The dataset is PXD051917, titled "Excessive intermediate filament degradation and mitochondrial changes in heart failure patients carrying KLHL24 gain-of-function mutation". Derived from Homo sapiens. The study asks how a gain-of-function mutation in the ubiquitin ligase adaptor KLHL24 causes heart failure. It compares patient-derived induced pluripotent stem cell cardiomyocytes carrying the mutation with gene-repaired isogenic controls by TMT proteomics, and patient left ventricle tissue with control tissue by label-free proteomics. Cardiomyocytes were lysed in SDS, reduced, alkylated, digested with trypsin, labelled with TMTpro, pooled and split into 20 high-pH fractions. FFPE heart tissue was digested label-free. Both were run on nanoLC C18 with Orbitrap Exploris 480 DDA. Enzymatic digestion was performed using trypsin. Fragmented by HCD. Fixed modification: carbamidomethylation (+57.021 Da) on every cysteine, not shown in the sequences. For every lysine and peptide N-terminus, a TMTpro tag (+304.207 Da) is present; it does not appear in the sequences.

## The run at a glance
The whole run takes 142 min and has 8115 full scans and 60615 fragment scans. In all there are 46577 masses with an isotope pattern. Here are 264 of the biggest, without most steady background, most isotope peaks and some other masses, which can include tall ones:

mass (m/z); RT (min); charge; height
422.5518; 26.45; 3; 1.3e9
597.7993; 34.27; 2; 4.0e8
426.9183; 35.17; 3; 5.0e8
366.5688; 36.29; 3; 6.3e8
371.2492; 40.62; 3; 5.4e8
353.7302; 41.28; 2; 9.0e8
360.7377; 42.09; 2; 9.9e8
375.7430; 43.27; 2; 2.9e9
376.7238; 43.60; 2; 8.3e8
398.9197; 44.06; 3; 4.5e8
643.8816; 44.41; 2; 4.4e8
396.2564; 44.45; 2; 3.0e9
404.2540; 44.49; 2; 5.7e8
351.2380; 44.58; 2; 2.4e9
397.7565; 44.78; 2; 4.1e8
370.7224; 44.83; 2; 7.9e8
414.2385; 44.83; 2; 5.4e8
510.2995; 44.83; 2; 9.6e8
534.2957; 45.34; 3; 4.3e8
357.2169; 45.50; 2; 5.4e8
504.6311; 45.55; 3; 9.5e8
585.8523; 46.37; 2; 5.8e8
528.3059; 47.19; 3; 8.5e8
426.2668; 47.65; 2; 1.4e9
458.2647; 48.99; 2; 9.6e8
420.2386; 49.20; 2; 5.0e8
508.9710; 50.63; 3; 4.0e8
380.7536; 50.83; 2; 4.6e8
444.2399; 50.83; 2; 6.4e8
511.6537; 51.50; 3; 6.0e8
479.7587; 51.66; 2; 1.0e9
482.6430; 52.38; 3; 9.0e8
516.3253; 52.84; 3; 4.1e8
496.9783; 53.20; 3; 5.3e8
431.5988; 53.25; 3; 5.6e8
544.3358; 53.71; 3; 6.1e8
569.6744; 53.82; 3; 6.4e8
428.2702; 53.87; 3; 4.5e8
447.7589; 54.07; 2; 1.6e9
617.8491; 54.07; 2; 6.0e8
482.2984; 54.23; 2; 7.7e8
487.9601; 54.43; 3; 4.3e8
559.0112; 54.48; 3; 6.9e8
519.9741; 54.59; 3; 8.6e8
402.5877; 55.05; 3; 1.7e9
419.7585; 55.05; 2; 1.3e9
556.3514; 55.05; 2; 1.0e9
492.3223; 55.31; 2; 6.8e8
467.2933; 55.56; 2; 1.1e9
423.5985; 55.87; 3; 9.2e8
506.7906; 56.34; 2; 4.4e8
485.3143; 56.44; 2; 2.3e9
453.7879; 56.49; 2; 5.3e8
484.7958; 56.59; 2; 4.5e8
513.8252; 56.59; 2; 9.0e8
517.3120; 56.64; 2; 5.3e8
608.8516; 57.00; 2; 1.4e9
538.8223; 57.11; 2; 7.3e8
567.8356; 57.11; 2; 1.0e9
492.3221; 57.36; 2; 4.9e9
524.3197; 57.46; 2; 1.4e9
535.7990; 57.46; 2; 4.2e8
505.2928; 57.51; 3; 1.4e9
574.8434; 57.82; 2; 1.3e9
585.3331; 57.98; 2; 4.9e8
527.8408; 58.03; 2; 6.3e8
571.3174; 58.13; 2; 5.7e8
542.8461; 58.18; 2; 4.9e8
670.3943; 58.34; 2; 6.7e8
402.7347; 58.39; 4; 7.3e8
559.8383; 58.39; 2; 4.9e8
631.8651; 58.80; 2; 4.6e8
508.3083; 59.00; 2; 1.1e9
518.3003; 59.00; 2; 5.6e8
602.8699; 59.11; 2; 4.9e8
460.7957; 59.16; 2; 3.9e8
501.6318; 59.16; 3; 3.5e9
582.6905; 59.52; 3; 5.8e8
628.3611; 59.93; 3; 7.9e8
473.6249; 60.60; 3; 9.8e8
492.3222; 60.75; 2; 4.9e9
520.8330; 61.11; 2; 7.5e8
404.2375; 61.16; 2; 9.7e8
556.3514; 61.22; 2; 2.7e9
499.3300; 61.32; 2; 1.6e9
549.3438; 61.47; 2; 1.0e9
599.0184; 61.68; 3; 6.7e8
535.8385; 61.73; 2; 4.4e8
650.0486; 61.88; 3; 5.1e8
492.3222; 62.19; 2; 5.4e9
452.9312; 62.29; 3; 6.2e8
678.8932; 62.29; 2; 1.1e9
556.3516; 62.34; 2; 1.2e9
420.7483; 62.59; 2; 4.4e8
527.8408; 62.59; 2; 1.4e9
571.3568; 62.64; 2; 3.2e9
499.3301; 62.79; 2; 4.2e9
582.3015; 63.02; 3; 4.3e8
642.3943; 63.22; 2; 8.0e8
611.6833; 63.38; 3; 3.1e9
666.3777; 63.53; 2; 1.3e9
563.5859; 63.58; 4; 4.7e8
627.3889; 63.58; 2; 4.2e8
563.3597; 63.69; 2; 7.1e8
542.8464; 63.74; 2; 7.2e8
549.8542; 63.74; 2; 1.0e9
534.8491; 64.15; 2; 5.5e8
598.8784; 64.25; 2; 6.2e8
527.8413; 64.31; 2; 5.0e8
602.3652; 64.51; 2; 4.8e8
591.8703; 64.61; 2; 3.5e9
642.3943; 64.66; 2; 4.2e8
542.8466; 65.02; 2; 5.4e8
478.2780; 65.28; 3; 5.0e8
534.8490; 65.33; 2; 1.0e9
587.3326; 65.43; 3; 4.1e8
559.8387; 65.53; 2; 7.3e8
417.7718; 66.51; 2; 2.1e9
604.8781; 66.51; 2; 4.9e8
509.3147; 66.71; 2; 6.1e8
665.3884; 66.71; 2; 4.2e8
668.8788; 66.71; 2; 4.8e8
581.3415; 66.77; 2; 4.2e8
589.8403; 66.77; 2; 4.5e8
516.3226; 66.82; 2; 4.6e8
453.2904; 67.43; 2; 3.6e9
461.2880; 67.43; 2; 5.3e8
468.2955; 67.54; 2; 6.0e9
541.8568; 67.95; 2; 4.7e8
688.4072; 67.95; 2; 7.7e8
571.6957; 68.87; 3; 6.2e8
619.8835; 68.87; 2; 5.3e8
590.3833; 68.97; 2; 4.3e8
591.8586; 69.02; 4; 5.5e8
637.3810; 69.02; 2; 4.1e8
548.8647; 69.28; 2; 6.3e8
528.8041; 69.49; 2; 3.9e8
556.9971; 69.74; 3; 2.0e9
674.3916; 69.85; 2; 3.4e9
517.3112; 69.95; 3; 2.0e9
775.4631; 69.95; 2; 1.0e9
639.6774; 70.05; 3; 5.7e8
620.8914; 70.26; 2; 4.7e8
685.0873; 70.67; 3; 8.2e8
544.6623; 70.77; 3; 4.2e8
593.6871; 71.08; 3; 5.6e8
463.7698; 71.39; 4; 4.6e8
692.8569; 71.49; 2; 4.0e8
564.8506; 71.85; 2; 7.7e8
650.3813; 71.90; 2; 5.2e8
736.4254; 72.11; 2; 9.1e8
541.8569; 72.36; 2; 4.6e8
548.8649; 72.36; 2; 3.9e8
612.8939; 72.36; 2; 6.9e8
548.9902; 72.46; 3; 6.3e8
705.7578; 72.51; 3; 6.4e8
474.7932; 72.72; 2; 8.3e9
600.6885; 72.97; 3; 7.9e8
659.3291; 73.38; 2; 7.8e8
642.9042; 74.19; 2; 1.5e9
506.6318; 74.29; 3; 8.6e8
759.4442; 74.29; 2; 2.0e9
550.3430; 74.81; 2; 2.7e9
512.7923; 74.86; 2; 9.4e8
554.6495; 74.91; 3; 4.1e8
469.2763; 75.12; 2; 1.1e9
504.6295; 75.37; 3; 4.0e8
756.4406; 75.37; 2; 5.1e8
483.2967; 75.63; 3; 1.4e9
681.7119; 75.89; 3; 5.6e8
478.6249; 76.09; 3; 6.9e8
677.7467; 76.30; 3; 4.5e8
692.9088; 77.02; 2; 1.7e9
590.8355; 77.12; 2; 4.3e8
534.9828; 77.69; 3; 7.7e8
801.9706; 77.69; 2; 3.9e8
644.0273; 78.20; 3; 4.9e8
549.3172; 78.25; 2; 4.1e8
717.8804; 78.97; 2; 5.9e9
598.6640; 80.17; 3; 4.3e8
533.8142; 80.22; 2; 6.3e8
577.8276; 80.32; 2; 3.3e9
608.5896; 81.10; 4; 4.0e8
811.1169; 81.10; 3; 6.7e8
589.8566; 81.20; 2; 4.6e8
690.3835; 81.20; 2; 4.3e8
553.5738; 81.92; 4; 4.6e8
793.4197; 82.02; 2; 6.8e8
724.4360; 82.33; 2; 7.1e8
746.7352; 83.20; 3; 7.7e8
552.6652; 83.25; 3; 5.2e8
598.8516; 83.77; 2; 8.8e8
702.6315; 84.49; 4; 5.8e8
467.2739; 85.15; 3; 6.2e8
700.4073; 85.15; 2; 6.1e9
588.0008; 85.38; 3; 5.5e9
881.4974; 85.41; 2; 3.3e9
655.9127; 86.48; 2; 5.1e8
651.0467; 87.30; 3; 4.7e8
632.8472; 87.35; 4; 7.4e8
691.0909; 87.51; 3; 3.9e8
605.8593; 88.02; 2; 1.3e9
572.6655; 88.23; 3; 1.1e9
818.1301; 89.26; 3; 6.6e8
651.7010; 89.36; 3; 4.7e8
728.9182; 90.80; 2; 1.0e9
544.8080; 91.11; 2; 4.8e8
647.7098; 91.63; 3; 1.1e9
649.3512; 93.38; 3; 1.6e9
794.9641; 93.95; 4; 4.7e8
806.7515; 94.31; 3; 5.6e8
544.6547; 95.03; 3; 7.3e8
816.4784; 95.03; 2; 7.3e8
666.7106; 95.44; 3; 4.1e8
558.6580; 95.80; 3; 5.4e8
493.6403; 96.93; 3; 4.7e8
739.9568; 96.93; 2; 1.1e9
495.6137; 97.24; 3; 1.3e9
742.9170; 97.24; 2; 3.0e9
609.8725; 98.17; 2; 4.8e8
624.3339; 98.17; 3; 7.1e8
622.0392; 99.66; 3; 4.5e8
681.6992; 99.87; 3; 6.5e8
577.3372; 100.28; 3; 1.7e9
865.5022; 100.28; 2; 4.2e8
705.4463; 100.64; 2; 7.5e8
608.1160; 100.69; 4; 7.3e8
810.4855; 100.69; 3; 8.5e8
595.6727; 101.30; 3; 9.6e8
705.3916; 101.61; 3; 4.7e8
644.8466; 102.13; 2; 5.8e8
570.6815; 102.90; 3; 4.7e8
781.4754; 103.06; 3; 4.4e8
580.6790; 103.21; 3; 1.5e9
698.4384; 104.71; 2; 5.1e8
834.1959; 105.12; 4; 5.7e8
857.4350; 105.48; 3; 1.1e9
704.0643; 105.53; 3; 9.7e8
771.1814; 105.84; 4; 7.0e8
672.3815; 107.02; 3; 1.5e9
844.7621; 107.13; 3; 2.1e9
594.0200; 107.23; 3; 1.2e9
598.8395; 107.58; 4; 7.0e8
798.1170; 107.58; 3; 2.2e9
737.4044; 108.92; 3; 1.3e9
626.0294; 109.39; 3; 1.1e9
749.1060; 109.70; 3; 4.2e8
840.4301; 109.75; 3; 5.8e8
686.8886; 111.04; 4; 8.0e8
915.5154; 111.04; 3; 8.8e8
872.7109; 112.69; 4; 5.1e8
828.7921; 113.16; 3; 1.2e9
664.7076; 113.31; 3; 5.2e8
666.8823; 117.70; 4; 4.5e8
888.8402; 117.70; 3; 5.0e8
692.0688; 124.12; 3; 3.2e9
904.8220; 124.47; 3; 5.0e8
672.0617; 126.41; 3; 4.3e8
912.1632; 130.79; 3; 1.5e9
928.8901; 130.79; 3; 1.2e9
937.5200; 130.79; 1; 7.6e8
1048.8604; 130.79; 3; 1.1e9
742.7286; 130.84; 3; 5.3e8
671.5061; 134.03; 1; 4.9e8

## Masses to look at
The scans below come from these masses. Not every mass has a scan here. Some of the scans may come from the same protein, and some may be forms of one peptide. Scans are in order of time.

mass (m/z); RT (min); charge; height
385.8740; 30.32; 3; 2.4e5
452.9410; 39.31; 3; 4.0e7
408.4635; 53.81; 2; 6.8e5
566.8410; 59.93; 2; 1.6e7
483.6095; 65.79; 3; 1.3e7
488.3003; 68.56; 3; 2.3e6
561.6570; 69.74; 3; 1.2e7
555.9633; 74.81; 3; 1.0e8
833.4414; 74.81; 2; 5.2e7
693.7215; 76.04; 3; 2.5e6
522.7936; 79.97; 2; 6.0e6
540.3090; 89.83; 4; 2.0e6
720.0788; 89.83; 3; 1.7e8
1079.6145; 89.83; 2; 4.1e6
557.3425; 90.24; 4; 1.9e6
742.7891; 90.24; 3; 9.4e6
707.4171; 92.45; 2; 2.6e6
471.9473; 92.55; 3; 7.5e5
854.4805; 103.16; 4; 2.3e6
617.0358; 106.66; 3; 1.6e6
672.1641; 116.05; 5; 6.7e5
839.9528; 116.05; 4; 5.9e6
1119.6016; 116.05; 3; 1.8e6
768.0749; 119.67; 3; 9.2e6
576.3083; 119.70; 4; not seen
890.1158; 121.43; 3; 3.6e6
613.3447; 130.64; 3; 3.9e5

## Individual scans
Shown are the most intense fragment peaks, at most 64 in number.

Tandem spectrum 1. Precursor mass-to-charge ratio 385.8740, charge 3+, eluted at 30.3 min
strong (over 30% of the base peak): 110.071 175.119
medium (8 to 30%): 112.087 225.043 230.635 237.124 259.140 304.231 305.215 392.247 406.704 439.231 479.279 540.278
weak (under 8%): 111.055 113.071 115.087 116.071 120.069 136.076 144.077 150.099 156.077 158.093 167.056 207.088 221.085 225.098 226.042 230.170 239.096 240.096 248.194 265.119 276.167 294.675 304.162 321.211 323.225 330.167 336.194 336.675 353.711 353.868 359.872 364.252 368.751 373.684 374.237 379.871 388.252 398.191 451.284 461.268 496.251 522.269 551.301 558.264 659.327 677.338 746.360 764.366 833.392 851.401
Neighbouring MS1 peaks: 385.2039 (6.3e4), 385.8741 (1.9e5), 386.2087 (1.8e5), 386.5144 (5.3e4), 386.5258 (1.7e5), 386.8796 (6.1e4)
Peaks accounted for: 175.119 -> y1 +R, 276.167 -> y2 +T, 439.231 -> y3 +Y, 540.278 -> y4 +T, 677.338 -> y5 +H, 764.366 -> y6 +S, 392.247 -> b1 +S, 479.279 -> b2 +S, 158.093 -> y1-NH3, 259.140 -> y2-NH3, 522.269 -> y4-H2O, 659.327 -> y5-H2O, 330.167 -> y5-H2O^2+, 746.360 -> y6-H2O, 373.684 -> y6-H2O^2+, 461.268 -> b2-H2O, 364.252 -> a1, 451.284 -> a2, 379.871 -> precursor-H2O^3+, 207.088 -> int. SH-H2O, 225.098 -> int. SH, 237.124 -> int. TY-CO, 265.119 -> int. TY, 110.071 -> immonium H, 112.087 -> immonium R-NH3, 136.076 -> immonium Y, 305.215 -> tag ion
Top candidate: SSHTYTR
Probability correct: 99%

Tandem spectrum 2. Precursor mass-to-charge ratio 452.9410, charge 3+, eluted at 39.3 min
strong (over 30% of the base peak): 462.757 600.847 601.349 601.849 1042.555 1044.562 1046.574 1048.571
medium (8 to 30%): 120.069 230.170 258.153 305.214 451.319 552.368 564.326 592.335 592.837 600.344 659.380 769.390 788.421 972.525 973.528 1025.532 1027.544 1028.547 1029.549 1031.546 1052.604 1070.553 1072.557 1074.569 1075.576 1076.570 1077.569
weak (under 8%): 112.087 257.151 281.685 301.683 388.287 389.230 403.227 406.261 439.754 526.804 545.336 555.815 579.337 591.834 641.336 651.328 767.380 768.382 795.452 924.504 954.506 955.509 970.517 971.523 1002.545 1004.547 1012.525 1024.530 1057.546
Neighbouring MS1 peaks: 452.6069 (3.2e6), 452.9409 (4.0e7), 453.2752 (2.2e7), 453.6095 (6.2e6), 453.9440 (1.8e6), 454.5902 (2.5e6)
Peaks accounted for: 451.319 -> y1 +K, 552.368 -> y2 +T, 795.452 -> y5 +GGE, 406.261 -> b1 +T, 281.685 -> b2^2+ +R, 403.227 -> b5^2+ +GGE, 545.336 -> b2-NH3, 301.683 -> b3-NH3^2+, 659.380 -> b4-NH3, 788.421 -> b5-NH3, 112.087 -> immonium R-NH3, 305.214 -> tag ion
Top candidate: TRGGETK
Probability correct: 55%

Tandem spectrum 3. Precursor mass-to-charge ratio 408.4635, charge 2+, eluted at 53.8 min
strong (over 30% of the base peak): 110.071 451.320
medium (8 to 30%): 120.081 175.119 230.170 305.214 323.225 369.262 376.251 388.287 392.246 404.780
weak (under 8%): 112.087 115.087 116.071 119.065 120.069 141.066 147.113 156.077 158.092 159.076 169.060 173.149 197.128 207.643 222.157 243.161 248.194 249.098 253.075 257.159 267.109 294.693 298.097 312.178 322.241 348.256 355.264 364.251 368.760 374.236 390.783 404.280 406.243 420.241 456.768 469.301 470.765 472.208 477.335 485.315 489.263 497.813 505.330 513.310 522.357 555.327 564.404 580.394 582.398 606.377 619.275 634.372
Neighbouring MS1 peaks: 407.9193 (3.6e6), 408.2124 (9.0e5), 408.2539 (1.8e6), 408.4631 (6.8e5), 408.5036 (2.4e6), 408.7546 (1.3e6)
Peaks accounted for: none made
Top candidate: unassigned

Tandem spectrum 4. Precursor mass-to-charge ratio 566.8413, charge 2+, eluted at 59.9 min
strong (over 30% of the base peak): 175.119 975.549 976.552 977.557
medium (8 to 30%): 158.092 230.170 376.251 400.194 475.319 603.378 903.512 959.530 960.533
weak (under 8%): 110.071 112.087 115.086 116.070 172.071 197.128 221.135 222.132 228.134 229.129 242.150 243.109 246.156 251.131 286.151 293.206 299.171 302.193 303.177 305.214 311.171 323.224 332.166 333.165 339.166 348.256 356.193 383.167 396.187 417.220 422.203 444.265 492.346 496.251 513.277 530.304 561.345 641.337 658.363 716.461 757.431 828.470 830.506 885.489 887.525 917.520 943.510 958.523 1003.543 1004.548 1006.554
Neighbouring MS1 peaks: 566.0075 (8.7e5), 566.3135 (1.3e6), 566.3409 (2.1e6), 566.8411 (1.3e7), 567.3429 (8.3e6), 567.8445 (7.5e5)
Peaks accounted for: 175.119 -> y1 +R, 246.156 -> y2 +A, 303.177 -> y3 +G, 417.220 -> y4 +N, 530.304 -> y5 +L, 658.363 -> y6 +Q, 757.431 -> y7 +V, 376.251 -> b1 +A, 475.319 -> b2 +V, 603.378 -> b3 +Q, 716.461 -> b4 +L, 830.506 -> b5 +N, 887.525 -> b6 +G, 158.092 -> y1-NH3, 229.129 -> y2-NH3, 286.151 -> y3-NH3, 400.194 -> y4-NH3, 513.277 -> y5-NH3, 641.337 -> y6-NH3, 348.256 -> a1, 243.109 -> int. NGA, 356.193 -> int. QLN, 112.087 -> immonium R-NH3, 305.214 -> tag ion
Top candidate: AVQLNGAR
Probability correct: 99%

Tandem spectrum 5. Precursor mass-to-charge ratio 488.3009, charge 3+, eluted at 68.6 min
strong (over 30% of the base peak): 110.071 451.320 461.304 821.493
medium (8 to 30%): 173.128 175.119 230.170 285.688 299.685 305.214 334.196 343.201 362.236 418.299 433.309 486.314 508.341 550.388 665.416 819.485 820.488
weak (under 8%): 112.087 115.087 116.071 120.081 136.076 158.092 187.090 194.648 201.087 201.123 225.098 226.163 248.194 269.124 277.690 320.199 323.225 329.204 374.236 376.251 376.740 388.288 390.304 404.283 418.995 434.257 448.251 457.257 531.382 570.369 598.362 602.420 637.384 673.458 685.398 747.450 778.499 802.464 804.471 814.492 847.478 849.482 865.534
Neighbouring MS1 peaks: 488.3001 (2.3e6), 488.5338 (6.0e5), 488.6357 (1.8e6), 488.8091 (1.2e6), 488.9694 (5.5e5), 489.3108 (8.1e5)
Peaks accounted for: 451.320 -> y1 +K, 226.163 -> y1^2+, 550.388 -> y2 +V, 665.416 -> y3 +D, 778.499 -> y4 +I, 865.534 -> y5 +S, 362.236 -> b1 +G, 461.304 -> b2 +V, 598.362 -> b3 +H, 299.685 -> b3^2+, 685.398 -> b4 +S, 343.201 -> b4^2+, 457.257 -> b6^2+ +ID, 334.196 -> b4-H2O^2+, 448.251 -> b6-H2O^2+, 433.309 -> a2, 570.369 -> a3, 173.128 -> int. SI-CO, 201.123 -> int. SI, 225.098 -> int. HS, 110.071 -> immonium H, 305.214 -> tag ion
Top candidate: GVHSIDVK
Probability correct: 99%

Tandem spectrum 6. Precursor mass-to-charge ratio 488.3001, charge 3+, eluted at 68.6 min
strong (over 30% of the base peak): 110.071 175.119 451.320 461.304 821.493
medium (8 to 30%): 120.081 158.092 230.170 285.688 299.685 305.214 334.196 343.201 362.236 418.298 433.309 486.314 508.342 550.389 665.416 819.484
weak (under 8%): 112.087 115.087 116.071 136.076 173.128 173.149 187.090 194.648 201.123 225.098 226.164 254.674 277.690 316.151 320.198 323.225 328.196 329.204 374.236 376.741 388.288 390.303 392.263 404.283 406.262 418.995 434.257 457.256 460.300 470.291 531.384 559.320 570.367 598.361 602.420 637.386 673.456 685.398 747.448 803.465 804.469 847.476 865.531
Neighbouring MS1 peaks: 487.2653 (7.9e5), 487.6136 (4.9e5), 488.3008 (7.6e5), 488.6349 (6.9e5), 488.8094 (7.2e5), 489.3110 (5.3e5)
Same precursor as scan 5 and at about the same time. Recurring here: scan 5's b4, b4^2+, b6^2+, y1, y1^2+, y2, y3 and y5.
Peaks accounted for: 451.320 -> y1 +K, 226.164 -> y1^2+, 550.389 -> y2 +V, 665.416 -> y3 +D, 865.531 -> y5 +SI, 362.236 -> b1 +G, 461.304 -> b2 +V, 598.361 -> b3 +H, 299.685 -> b3^2+, 685.398 -> b4 +S, 343.201 -> b4^2+, 457.256 -> b6^2+ +ID, 334.196 -> b4-H2O^2+, 433.309 -> a2, 570.367 -> a3, 173.128 -> int. SI-CO, 201.123 -> int. SI, 225.098 -> int. HS, 316.151 -> int. SID, 110.071 -> immonium H, 305.214 -> tag ion
Top candidate: GVHSIDVK
Probability correct: 99%

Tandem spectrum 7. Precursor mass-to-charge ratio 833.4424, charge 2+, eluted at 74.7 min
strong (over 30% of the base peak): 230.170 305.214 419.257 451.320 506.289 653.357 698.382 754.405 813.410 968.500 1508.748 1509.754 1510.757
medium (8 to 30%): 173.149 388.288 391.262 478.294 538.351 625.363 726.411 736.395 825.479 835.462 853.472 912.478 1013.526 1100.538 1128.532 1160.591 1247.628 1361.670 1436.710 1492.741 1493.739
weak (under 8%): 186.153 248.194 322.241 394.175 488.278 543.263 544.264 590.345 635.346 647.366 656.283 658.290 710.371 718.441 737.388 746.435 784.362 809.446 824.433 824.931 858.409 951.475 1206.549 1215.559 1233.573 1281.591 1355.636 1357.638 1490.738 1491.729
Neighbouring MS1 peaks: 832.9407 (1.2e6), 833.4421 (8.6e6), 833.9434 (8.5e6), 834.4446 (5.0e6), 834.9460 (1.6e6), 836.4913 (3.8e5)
Peaks accounted for: 451.320 -> y1 +K, 538.351 -> y2 +S, 698.382 -> y3 +C, 813.410 -> y4 +D, 912.478 -> y5 +V, 1013.526 -> y6 +T, 1160.591 -> y7 +F, 1247.628 -> y8 +S, 419.257 -> b1 +N, 506.289 -> b2 +S, 653.357 -> b3 +F, 754.405 -> b4 +T, 853.472 -> b5 +V, 968.500 -> b6 +D, 1128.532 -> b7 +C, 1215.559 -> b8 +S, 488.278 -> b2-H2O, 635.346 -> b3-H2O, 736.395 -> b4-H2O, 835.462 -> b5-H2O, 951.475 -> b6-NH3, 391.262 -> a1, 478.294 -> a2, 625.363 -> a3, 726.411 -> a4, 825.479 -> a5, 1100.538 -> a7, 824.433 -> precursor-H2O^2+, 824.931 -> precursor-NH3^2+, 305.214 -> tag ion
Top candidate: NSFTVDCSK
Probability correct: 99%

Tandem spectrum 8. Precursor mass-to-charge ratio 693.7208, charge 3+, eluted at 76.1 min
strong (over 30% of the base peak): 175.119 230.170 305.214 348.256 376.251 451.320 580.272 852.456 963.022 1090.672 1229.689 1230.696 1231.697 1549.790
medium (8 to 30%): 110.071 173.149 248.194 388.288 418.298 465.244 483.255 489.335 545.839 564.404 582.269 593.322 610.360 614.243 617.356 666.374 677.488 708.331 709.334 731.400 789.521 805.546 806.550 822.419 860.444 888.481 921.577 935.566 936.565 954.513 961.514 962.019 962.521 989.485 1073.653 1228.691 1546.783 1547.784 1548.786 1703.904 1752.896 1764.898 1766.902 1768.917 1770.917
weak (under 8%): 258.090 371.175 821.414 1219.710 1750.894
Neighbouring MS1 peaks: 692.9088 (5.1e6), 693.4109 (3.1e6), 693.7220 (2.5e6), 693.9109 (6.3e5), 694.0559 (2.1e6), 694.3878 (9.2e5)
Peaks accounted for: 175.119 -> y1 +R, 1090.672 -> y6, 545.839 -> y6^2+, 1219.710 -> y7 +E, 610.360 -> y7^2+, 1703.904 -> y12, 852.456 -> y12^2+, 376.251 -> b1 +A, 617.356 -> b4 +PSG, 731.400 -> b5 +N, 860.444 -> b6 +E, 989.485 -> b7 +E, 1073.653 -> y6-NH3, 666.374 -> y8-NH3^2+, 348.256 -> a1, 371.175 -> int. PCL, 614.243 -> int. PSGNEE, 305.214 -> tag ion
Top candidate: APSGNEEPCLLKR
Probability correct: 99%

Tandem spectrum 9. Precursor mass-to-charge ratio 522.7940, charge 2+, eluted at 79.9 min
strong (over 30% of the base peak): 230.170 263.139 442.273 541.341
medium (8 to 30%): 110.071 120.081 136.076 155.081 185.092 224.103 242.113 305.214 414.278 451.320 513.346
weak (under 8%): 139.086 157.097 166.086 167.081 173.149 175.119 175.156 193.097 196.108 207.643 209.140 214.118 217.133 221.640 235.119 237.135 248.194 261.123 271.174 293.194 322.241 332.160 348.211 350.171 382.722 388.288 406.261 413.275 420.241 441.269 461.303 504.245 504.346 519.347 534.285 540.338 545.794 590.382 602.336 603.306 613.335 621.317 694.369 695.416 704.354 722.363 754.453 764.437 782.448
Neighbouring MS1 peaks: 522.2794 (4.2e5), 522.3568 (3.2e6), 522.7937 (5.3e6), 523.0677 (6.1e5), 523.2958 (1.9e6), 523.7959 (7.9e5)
Peaks accounted for: 166.086 -> y1 +F, 263.139 -> y2 +P, 350.171 -> y3 +S, 504.245 -> y5 +PG, 442.273 -> b1 +H, 541.341 -> b2 +V, 695.416 -> b4 +PG, 348.211 -> b4^2+, 782.448 -> b5 +S, 332.160 -> y3-H2O, 764.437 -> b5-H2O, 382.722 -> b5-H2O^2+, 414.278 -> a1, 513.346 -> a2, 754.453 -> a5, 155.081 -> int. PG, 157.097 -> int. SP-CO, 167.081 -> int. SP-H2O, 185.092 -> int. SP, 224.103 -> int. PGS-H2O, 242.113 -> int. PGS, 110.071 -> immonium H, 120.081 -> immonium F, 305.214 -> tag ion
Top candidate: HVPGSPF
Probability correct: 95%

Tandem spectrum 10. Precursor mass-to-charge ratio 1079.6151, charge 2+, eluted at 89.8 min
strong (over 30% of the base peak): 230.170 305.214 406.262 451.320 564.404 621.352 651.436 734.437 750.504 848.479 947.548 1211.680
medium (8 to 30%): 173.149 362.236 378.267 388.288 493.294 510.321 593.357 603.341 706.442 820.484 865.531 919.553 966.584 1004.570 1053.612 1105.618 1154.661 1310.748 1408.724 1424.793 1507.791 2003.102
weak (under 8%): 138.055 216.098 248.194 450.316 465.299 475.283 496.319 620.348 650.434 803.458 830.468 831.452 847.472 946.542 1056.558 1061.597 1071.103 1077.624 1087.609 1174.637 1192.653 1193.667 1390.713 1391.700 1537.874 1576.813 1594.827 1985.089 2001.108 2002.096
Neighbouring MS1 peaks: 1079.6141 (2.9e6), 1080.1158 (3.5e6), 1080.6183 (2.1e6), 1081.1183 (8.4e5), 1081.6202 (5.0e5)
Peaks accounted for: 451.320 -> y1 +K, 564.404 -> y2 +L, 651.436 -> y3 +S, 750.504 -> y4 +V, 865.531 -> y5 +D, 966.584 -> y6 +T, 1053.612 -> y7 +S, 1154.661 -> y8 +T, 1211.680 -> y9 +G, 1310.748 -> y10 +V, 1424.793 -> y11 +N, 1537.874 -> y12 +L, 406.262 -> b1 +T, 493.294 -> b2 +S, 621.352 -> b3 +Q, 734.437 -> b4 +L, 848.479 -> b5 +N, 947.548 -> b6 +V, 1004.570 -> b7 +G, 1105.618 -> b8 +T, 1192.653 -> b9 +S, 1408.724 -> b11 +TD, 1507.791 -> b12 +V, 1594.827 -> b13 +S, 1193.667 -> y9-H2O, 475.283 -> b2-H2O, 603.341 -> b3-H2O, 830.468 -> b5-H2O, 831.452 -> b5-NH3, 1087.609 -> b8-H2O, 1174.637 -> b9-H2O, 1390.713 -> b11-H2O, 1391.700 -> b11-NH3, 1576.813 -> b13-H2O, 378.267 -> a1, 465.299 -> a2, 593.357 -> a3, 706.442 -> a4, 820.484 -> a5, 919.553 -> a6, 1077.624 -> a8, 1071.103 -> precursor-NH3^2+, 216.098 -> int. SQ, 305.214 -> tag ion
Top candidate: TSQLNVGTSTDVSLK
Probability correct: 99%

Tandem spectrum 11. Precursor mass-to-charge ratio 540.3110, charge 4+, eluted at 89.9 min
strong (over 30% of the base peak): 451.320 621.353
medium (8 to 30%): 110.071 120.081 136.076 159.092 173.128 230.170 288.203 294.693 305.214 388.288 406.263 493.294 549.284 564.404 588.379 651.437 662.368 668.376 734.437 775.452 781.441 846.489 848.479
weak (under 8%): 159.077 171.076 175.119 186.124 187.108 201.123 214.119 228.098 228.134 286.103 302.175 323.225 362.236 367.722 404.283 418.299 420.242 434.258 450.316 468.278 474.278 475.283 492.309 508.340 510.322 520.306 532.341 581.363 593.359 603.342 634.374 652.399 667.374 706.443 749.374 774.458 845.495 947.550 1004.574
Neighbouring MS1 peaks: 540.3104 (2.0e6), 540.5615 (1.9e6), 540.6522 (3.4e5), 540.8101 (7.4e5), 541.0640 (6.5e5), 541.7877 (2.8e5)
The same neutral mass as scan 10, at another charge and at about the same time. Recurring here: that scan's b3, b4, b5, b6, b7, y1, y2 and y3.
Peaks accounted for: 451.320 -> y1 +K, 564.404 -> y2 +L, 651.437 -> y3 +S, 406.263 -> b1 +T, 493.294 -> b2 +S, 621.353 -> b3 +Q, 734.437 -> b4 +L, 848.479 -> b5 +N, 947.550 -> b6 +V, 1004.574 -> b7 +G, 475.283 -> b2-H2O, 603.342 -> b3-H2O, 593.359 -> a3, 706.443 -> a4, 305.214 -> tag ion
Top candidate: TSQLNVGTSTDVSLK
Probability correct: 99%

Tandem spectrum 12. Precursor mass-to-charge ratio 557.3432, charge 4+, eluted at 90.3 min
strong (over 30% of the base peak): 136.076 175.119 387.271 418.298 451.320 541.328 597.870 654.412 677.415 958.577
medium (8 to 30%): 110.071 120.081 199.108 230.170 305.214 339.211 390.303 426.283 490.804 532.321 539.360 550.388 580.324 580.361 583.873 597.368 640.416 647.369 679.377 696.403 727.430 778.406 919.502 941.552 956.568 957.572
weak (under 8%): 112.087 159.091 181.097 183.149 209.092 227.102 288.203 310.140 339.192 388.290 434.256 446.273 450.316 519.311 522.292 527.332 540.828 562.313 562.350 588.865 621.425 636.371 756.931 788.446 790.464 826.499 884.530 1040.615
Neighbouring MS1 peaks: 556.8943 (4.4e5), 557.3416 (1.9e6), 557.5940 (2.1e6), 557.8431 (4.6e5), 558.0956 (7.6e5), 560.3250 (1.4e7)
Peaks accounted for: 451.320 -> y1 +K, 580.361 -> y2 +E, 677.415 -> y3 +P, 339.211 -> y3^2+, 426.283 -> b2^2+ +NK, 490.804 -> b3^2+ +E, 541.328 -> b4^2+ +T, 597.870 -> b5^2+ +L, 654.412 -> b6^2+ +I, 562.350 -> y2-H2O, 788.446 -> y4-H2O, 532.321 -> b4-H2O^2+, 588.865 -> b5-H2O^2+, 305.214 -> tag ion
Top candidate: NKETLIIEPEK
Probability correct: 99%

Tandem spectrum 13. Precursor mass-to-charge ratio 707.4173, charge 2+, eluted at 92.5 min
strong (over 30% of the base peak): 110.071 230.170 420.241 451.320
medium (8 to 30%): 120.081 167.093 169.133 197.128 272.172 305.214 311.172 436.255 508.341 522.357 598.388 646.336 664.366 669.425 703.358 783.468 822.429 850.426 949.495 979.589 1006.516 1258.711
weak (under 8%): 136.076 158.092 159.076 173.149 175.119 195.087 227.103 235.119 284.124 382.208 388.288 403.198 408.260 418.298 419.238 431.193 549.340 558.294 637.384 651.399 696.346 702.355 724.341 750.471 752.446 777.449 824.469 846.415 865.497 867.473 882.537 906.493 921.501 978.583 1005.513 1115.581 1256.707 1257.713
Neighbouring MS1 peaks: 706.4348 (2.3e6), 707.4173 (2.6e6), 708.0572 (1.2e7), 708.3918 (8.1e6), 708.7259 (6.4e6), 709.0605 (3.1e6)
Peaks accounted for: 451.320 -> y1 +K, 508.341 -> y2 +G, 637.384 -> y3 +E, 750.471 -> y4 +I, 865.497 -> y5 +D, 978.583 -> y6 +I, 436.255 -> b1 +M, 549.340 -> b2 +I, 664.366 -> b3 +D, 777.449 -> b4 +I, 906.493 -> b5 +E, 408.260 -> a1, 305.214 -> tag ion
Top candidate: MIDIEGK
Probability correct: 99%
Probably co-isolated: DPEGFVGHPVNAFK/3 at m/z 708.06, with 598.388 -> y2, 646.336 -> b3, 669.425 -> y3, 703.358 -> b4, 783.468 -> y4, 850.426 -> b5, 882.537 -> y5, 949.495 -> b6, 979.589 -> y6, 1006.516 -> b7

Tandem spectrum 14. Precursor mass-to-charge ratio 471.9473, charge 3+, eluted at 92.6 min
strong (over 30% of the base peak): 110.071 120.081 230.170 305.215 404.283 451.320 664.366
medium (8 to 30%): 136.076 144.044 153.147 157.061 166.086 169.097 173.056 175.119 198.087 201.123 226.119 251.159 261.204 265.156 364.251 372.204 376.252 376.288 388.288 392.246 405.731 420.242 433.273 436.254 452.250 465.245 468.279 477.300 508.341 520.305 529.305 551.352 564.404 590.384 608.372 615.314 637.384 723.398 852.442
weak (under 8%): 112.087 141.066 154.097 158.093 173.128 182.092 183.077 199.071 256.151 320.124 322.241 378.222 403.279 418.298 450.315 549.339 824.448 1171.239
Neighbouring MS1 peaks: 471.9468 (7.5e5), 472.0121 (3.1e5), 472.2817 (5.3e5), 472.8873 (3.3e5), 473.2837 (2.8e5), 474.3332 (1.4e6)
Same neutral mass as scan 13, at another charge and at about the same time. Shared peaks include scan 13's b1, b2, b3, y1, y2 and y3.
Peaks accounted for: 451.320 -> y1 +K, 508.341 -> y2 +G, 637.384 -> y3 +E, 436.254 -> b1 +M, 549.339 -> b2 +I, 664.366 -> b3 +D, 305.215 -> tag ion
Top candidate: MIDIEGK
Probability correct: 95%

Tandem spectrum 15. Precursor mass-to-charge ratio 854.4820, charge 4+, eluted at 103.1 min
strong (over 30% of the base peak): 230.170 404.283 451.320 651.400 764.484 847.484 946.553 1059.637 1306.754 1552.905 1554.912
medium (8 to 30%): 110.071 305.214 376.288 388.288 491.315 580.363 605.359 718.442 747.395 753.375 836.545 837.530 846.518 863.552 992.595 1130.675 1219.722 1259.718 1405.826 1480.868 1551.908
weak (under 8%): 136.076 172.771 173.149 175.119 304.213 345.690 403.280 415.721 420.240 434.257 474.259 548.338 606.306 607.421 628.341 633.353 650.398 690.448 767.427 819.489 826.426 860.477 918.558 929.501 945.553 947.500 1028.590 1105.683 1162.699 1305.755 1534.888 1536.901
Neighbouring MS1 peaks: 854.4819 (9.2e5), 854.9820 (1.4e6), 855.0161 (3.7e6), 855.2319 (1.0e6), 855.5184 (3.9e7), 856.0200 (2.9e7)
Peaks accounted for: 451.320 -> y1 +K, 607.421 -> y2 +R, 304.213 -> y2^2+, 1028.590 -> y13^2+, 434.257 -> b1 +E, 633.353 -> b4 +AGA, 747.395 -> b6 +GG, 860.477 -> b7 +L, 947.500 -> b8 +S, 929.501 -> b8-H2O, 605.359 -> a4, 305.214 -> tag ion
Top candidate: EAGAGGLSIAVEGPSKAEIAFEDRK
Probability correct: 90%

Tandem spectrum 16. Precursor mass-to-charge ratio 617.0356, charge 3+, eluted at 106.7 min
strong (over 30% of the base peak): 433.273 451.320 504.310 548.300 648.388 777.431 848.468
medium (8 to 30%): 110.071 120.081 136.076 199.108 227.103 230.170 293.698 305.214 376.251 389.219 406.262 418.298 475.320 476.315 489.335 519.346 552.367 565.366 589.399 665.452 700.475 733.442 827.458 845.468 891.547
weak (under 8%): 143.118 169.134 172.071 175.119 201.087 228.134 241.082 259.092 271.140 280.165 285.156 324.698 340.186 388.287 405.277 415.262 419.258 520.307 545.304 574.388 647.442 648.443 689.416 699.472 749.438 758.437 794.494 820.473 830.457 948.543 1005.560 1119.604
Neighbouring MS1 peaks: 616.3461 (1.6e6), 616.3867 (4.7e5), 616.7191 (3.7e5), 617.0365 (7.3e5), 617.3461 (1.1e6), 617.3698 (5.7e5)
Peaks accounted for: 451.320 -> y1 +K, 552.367 -> y2 +T, 665.452 -> y3 +L, 794.494 -> y4 +E, 891.547 -> y5 +P, 419.258 -> b1 +N, 548.300 -> b2 +E, 758.437 -> b4 +PL, 845.468 -> b5 +S, 647.442 -> y3-H2O, 827.458 -> b5-H2O, 520.307 -> a2, 305.214 -> tag ion
Top candidate: NEPLSLPELTK
Probability correct: 99%

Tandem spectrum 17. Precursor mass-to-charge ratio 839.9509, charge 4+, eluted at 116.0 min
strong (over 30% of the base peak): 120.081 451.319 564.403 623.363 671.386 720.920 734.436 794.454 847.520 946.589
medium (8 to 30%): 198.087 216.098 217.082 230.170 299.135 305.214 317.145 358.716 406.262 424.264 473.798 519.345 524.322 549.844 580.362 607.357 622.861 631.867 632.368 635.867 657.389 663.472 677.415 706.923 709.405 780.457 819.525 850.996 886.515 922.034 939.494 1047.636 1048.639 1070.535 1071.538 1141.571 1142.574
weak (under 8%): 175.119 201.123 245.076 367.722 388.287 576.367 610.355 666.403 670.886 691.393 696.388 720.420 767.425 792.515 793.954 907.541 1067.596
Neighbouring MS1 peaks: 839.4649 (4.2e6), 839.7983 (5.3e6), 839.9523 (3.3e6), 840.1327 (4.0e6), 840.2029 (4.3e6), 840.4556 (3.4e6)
Peaks accounted for: 451.319 -> y1 +K, 564.403 -> y2 +L, 663.472 -> y3 +V, 792.515 -> y4 +E, 907.541 -> y5 +D, 549.844 -> b4^2+, 607.357 -> b5^2+ +D, 635.867 -> b6^2+ +G, 671.386 -> b7^2+ +A, 720.920 -> b8^2+ +V, 794.454 -> b9^2+ +F, 850.996 -> b10^2+ +L, 886.515 -> b11^2+ +A, 922.034 -> b12^2+ +A, 217.082 -> int. DT, 245.076 -> int. DE, 120.081 -> immonium F, 305.214 -> tag ion
Top candidate: VKFDDGAVFLAACSSGDTDEVLK
Probability correct: 99%

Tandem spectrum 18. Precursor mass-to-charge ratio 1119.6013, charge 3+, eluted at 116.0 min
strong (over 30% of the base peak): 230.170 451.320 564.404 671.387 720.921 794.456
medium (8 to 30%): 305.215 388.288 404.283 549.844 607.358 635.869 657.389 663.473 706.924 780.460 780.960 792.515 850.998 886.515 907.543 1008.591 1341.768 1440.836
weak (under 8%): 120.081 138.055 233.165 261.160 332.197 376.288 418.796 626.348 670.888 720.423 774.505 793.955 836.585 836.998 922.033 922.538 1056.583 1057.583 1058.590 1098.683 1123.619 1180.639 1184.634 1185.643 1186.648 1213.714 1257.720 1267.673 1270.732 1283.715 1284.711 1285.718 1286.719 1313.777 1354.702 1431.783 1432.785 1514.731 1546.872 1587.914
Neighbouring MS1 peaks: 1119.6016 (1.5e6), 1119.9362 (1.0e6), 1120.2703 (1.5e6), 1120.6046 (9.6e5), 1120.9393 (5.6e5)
Same neutral mass as scan 17, at another charge and at about the same time. Shared peaks include scan 17's b10^2+, b11^2+, b12^2+, y1, y2, y3, y4 and y5.
Peaks accounted for: 451.320 -> y1 +K, 564.404 -> y2 +L, 663.473 -> y3 +V, 792.515 -> y4 +E, 907.543 -> y5 +D, 1008.591 -> y6 +T, 1123.619 -> y7 +D, 1180.639 -> y8 +G, 1267.673 -> y9 +S, 1354.702 -> y10 +S, 1514.731 -> y11 +C, 404.283 -> b1 +V, 836.585 -> b2 +K, 418.796 -> b2^2+, 1098.683 -> b4 +FD, 549.844 -> b4^2+, 1213.714 -> b5 +D, 607.358 -> b5^2+, 1270.732 -> b6 +G, 635.869 -> b6^2+, 1341.768 -> b7 +A, 671.387 -> b7^2+, 1440.836 -> b8 +V, 720.921 -> b8^2+, 1587.914 -> b9 +F, 794.456 -> b9^2+, 850.998 -> b10^2+ +L, 886.515 -> b11^2+ +A, 922.033 -> b12^2+ +A, 774.505 -> y4-H2O, 376.288 -> a1, 1313.777 -> a7, 233.165 -> int. FL-CO, 261.160 -> int. FL, 332.197 -> int. FLA, 120.081 -> immonium F, 305.215 -> tag ion, 922.538 -> b12^2+ isotope
Top candidate: VKFDDGAVFLAACSSGDTDEVLK
Probability correct: 99%

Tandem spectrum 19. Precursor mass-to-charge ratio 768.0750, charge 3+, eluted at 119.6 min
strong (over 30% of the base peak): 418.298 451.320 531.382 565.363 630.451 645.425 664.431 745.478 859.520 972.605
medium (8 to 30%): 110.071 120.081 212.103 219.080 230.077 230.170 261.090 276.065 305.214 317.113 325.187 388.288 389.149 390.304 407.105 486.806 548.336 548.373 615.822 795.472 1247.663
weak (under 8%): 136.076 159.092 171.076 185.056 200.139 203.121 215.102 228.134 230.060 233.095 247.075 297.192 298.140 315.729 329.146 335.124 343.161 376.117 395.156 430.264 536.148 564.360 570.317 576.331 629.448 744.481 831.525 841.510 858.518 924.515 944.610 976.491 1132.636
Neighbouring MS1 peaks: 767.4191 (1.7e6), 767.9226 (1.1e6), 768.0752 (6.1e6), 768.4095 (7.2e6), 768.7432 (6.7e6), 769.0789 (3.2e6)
Peaks accounted for: 451.320 -> y1 +K, 565.363 -> y2 +N, 664.431 -> y3 +V, 795.472 -> y4 +M, 924.515 -> y5 +E, 418.298 -> b1 +I, 531.382 -> b2 +L, 630.451 -> b3 +V, 745.478 -> b4 +D, 859.520 -> b5 +N, 972.605 -> b6 +L, 1132.636 -> b7 +C, 1247.663 -> b8 +D, 548.336 -> y2-NH3, 841.510 -> b5-H2O, 390.304 -> a1, 831.525 -> a5, 944.610 -> a6, 200.139 -> int. NL-CO, 215.102 -> int. VD, 219.080 -> int. DM-CO, 228.134 -> int. NL, 230.077 -> int. DN, 233.095 -> int. ME-CO, 247.075 -> int. DM, 261.090 -> int. ME, 276.065 -> int. CD, 329.146 -> int. VDN, 343.161 -> int. DNL, 376.117 -> int. DME, 389.149 -> int. LCD, 407.105 -> int. CDM, 536.148 -> int. CDME, 305.214 -> tag ion
Top candidate: ILVDNLCDMEMVNK
Probability correct: 99%

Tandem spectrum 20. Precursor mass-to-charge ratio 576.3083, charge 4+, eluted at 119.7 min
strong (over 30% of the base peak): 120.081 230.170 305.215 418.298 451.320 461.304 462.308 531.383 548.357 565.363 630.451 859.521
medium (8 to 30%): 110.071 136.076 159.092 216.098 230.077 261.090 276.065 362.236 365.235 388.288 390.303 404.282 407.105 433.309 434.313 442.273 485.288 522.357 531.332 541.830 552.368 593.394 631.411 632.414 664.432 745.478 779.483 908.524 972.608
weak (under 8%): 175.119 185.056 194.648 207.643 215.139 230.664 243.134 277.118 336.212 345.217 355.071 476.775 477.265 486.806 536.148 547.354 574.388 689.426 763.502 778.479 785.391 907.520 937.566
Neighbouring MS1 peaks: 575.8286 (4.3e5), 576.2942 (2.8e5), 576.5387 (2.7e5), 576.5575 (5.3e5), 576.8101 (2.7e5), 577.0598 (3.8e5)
The same neutral mass as scan 19, in a different charge state and at about the same time. The peaks in common include scan 19's b2, b3, b4, b5, b6, y1, y2 and y3.
Peaks accounted for: 451.320 -> y1 +K, 565.363 -> y2 +N, 664.432 -> y3 +V, 418.298 -> b1 +I, 531.383 -> b2 +L, 630.451 -> b3 +V, 745.478 -> b4 +D, 859.521 -> b5 +N, 972.608 -> b6 +L, 433.309 -> y1-H2O, 547.354 -> y2-H2O, 390.303 -> a1, 407.105 -> int. CDM, 536.148 -> int. CDME, 305.215 -> tag ion
Top candidate: ILVDNLCDMEMVNK
Probability correct: 99%

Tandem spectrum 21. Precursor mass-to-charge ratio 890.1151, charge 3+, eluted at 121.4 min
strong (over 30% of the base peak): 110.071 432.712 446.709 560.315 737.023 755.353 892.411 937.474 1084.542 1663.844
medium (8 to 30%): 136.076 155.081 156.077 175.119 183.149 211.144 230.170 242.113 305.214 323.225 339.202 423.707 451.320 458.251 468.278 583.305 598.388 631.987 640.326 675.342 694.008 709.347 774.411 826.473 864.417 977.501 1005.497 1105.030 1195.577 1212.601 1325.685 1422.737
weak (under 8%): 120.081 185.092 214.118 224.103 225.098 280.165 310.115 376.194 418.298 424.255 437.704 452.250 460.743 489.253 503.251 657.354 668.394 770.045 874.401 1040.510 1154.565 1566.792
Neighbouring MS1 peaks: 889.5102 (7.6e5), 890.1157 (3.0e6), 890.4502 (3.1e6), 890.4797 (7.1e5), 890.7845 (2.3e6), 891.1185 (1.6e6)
Peaks accounted for: 175.119 -> y1 +R, 376.194 -> y3 +NS, 560.315 -> y5 +AI, 675.342 -> y6 +D, 774.411 -> y7 +V, 937.474 -> y8 +Y, 1084.542 -> y9 +F, 1212.601 -> y10 +Q, 1325.685 -> y11 +L, 1422.737 -> y12 +P, 1566.792 -> y14 +GS, 1663.844 -> y15 +P, 468.278 -> b1 +Y, 583.305 -> b2 +D, 640.326 -> b3 +G, 755.353 -> b4 +N[Deamidated], 892.411 -> b5 +H, 446.709 -> b5^2+, 1005.497 -> b6 +I, 503.251 -> b6^2+, 1195.577 -> y10-NH3, 874.401 -> b5-H2O, 437.704 -> b5-H2O^2+, 864.417 -> a5, 977.501 -> a6, 155.081 -> int. PG, 183.149 -> int. IP-CO, 185.092 -> int. SP, 211.144 -> int. IP, 224.103 -> int. PGS-H2O, 242.113 -> int. PGS, 310.115 -> int. GN[Deamidated]H, 339.202 -> int. PLQ, 452.250 -> int. PGSPL, 110.071 -> immonium H, 120.081 -> immonium F, 136.076 -> immonium Y, 305.214 -> tag ion
Top candidate: YDGN[Deamidated]HIPGSPLQFYVDAINSR
Probability correct: 99%

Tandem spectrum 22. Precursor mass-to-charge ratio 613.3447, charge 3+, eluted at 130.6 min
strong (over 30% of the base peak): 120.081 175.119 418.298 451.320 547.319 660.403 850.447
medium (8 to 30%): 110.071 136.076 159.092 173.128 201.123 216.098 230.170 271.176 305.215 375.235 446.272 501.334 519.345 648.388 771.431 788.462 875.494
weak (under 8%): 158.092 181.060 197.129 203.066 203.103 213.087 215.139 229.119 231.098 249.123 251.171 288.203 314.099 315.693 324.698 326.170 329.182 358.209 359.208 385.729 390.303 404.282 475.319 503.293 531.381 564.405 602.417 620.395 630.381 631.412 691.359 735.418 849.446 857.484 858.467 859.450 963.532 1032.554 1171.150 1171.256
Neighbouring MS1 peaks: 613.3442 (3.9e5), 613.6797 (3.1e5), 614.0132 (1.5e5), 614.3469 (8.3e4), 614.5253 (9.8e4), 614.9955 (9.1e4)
Peaks accounted for: 175.119 -> y1 +R, 288.203 -> y2 +I, 375.235 -> y3 +S, 446.272 -> y4 +A, 547.319 -> y5 +T, 660.403 -> y6 +L, 788.462 -> y7 +Q, 875.494 -> y8 +S, 418.298 -> b1 +I, 519.345 -> b2 +T, 648.388 -> b3 +E, 735.418 -> b4 +S, 850.447 -> b5 +D, 963.532 -> b6 +L, 158.092 -> y1-NH3, 271.176 -> y2-NH3, 358.209 -> y3-NH3, 771.431 -> y7-NH3, 385.729 -> y7-H2O^2+, 857.484 -> y8-H2O, 858.467 -> y8-NH3, 501.334 -> b2-H2O, 630.381 -> b3-H2O, 1032.554 -> b7-H2O, 390.303 -> a1, 620.395 -> a3, 173.128 -> int. LS-CO, 197.129 -> int. LT-H2O, 201.123 -> int. LS, 203.066 -> int. SD, 203.103 -> int. TE-CO, 213.087 -> int. TE-H2O, 215.139 -> int. LT, 216.098 -> int. SQ, 229.119 -> int. DL, 231.098 -> int. TE, 329.182 -> int. LSQ, 305.215 -> tag ion
Top candidate: ITESDLSQLTASIR
Probability correct: 99%

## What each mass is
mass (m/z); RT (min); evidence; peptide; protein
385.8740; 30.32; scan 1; SSHTYTR; FLNC
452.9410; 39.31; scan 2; TRGGETK (uncertain); FLNC, if the peptide is right
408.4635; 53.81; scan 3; unlabelled; -
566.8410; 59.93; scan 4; AVQLNGAR; FLNC
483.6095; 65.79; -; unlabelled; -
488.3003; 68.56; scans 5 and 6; GVHSIDVK; FLNC
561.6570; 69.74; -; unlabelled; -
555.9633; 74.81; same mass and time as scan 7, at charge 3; NSFTVDCSK; FLNC
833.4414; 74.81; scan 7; NSFTVDCSK; FLNC
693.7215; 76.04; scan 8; APSGNEEPCLLKR; FLNC
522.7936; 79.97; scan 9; HVPGSPF; FLNC (or a close relative)
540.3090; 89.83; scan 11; TSQLNVGTSTDVSLK; FLNC
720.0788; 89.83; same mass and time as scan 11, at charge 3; TSQLNVGTSTDVSLK; FLNC
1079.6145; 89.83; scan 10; TSQLNVGTSTDVSLK; FLNC
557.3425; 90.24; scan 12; NKETLIIEPEK; PPP1R12A
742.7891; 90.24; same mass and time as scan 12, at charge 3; NKETLIIEPEK; PPP1R12A
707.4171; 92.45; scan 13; MIDIEGK; GEMIN5
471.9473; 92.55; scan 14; MIDIEGK; GEMIN5
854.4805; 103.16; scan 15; EAGAGGLSIAVEGPSKAEIAFEDRK; FLNC
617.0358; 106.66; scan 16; NEPLSLPELTK; GEMIN5
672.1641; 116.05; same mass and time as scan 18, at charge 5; VKFDDGAVFLAACSSGDTDEVLK; PPP1R12A
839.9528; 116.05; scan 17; VKFDDGAVFLAACSSGDTDEVLK; PPP1R12A
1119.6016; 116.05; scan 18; VKFDDGAVFLAACSSGDTDEVLK; PPP1R12A
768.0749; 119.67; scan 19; ILVDNLCDMEMVNK; PPP1R12A
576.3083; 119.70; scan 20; ILVDNLCDMEMVNK; PPP1R12A
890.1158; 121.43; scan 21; YDGN[Deamidated]HIPGSPLQFYVDAINSR; FLNC
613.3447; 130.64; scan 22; ITESDLSQLTASIR; FLNC

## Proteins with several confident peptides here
- Scans 1, 4, 5, 6, 7, 8, 9, 10, 11, 15, 21 and 22: 10 peptides of Filamin-C (FLNC, Q14315). These scans cover residues 1840-1860, 1954-1995, 2118-2124, 2181-2187, 2341-2365, 2430-2437, 2474-2481 and 2654-2662 of its 2725 residues. 1 of the peptides could also come from a close relative. Scan 2 may belong here too.
- Scans 12, 17, 18, 19 and 20: 3 peptides of Protein phosphatase 1 regulatory subunit 12A (PPP1R12A, O14974). These scans cover residues 36-58, 250-263 and 319-329 of its 1030 residues.
- Scans 13, 14 and 16: 2 peptides of Gem-associated protein 5 (GEMIN5, Q8TEQ6). These scans cover residues 905-911 and 1426-1436 of its 1508 residues.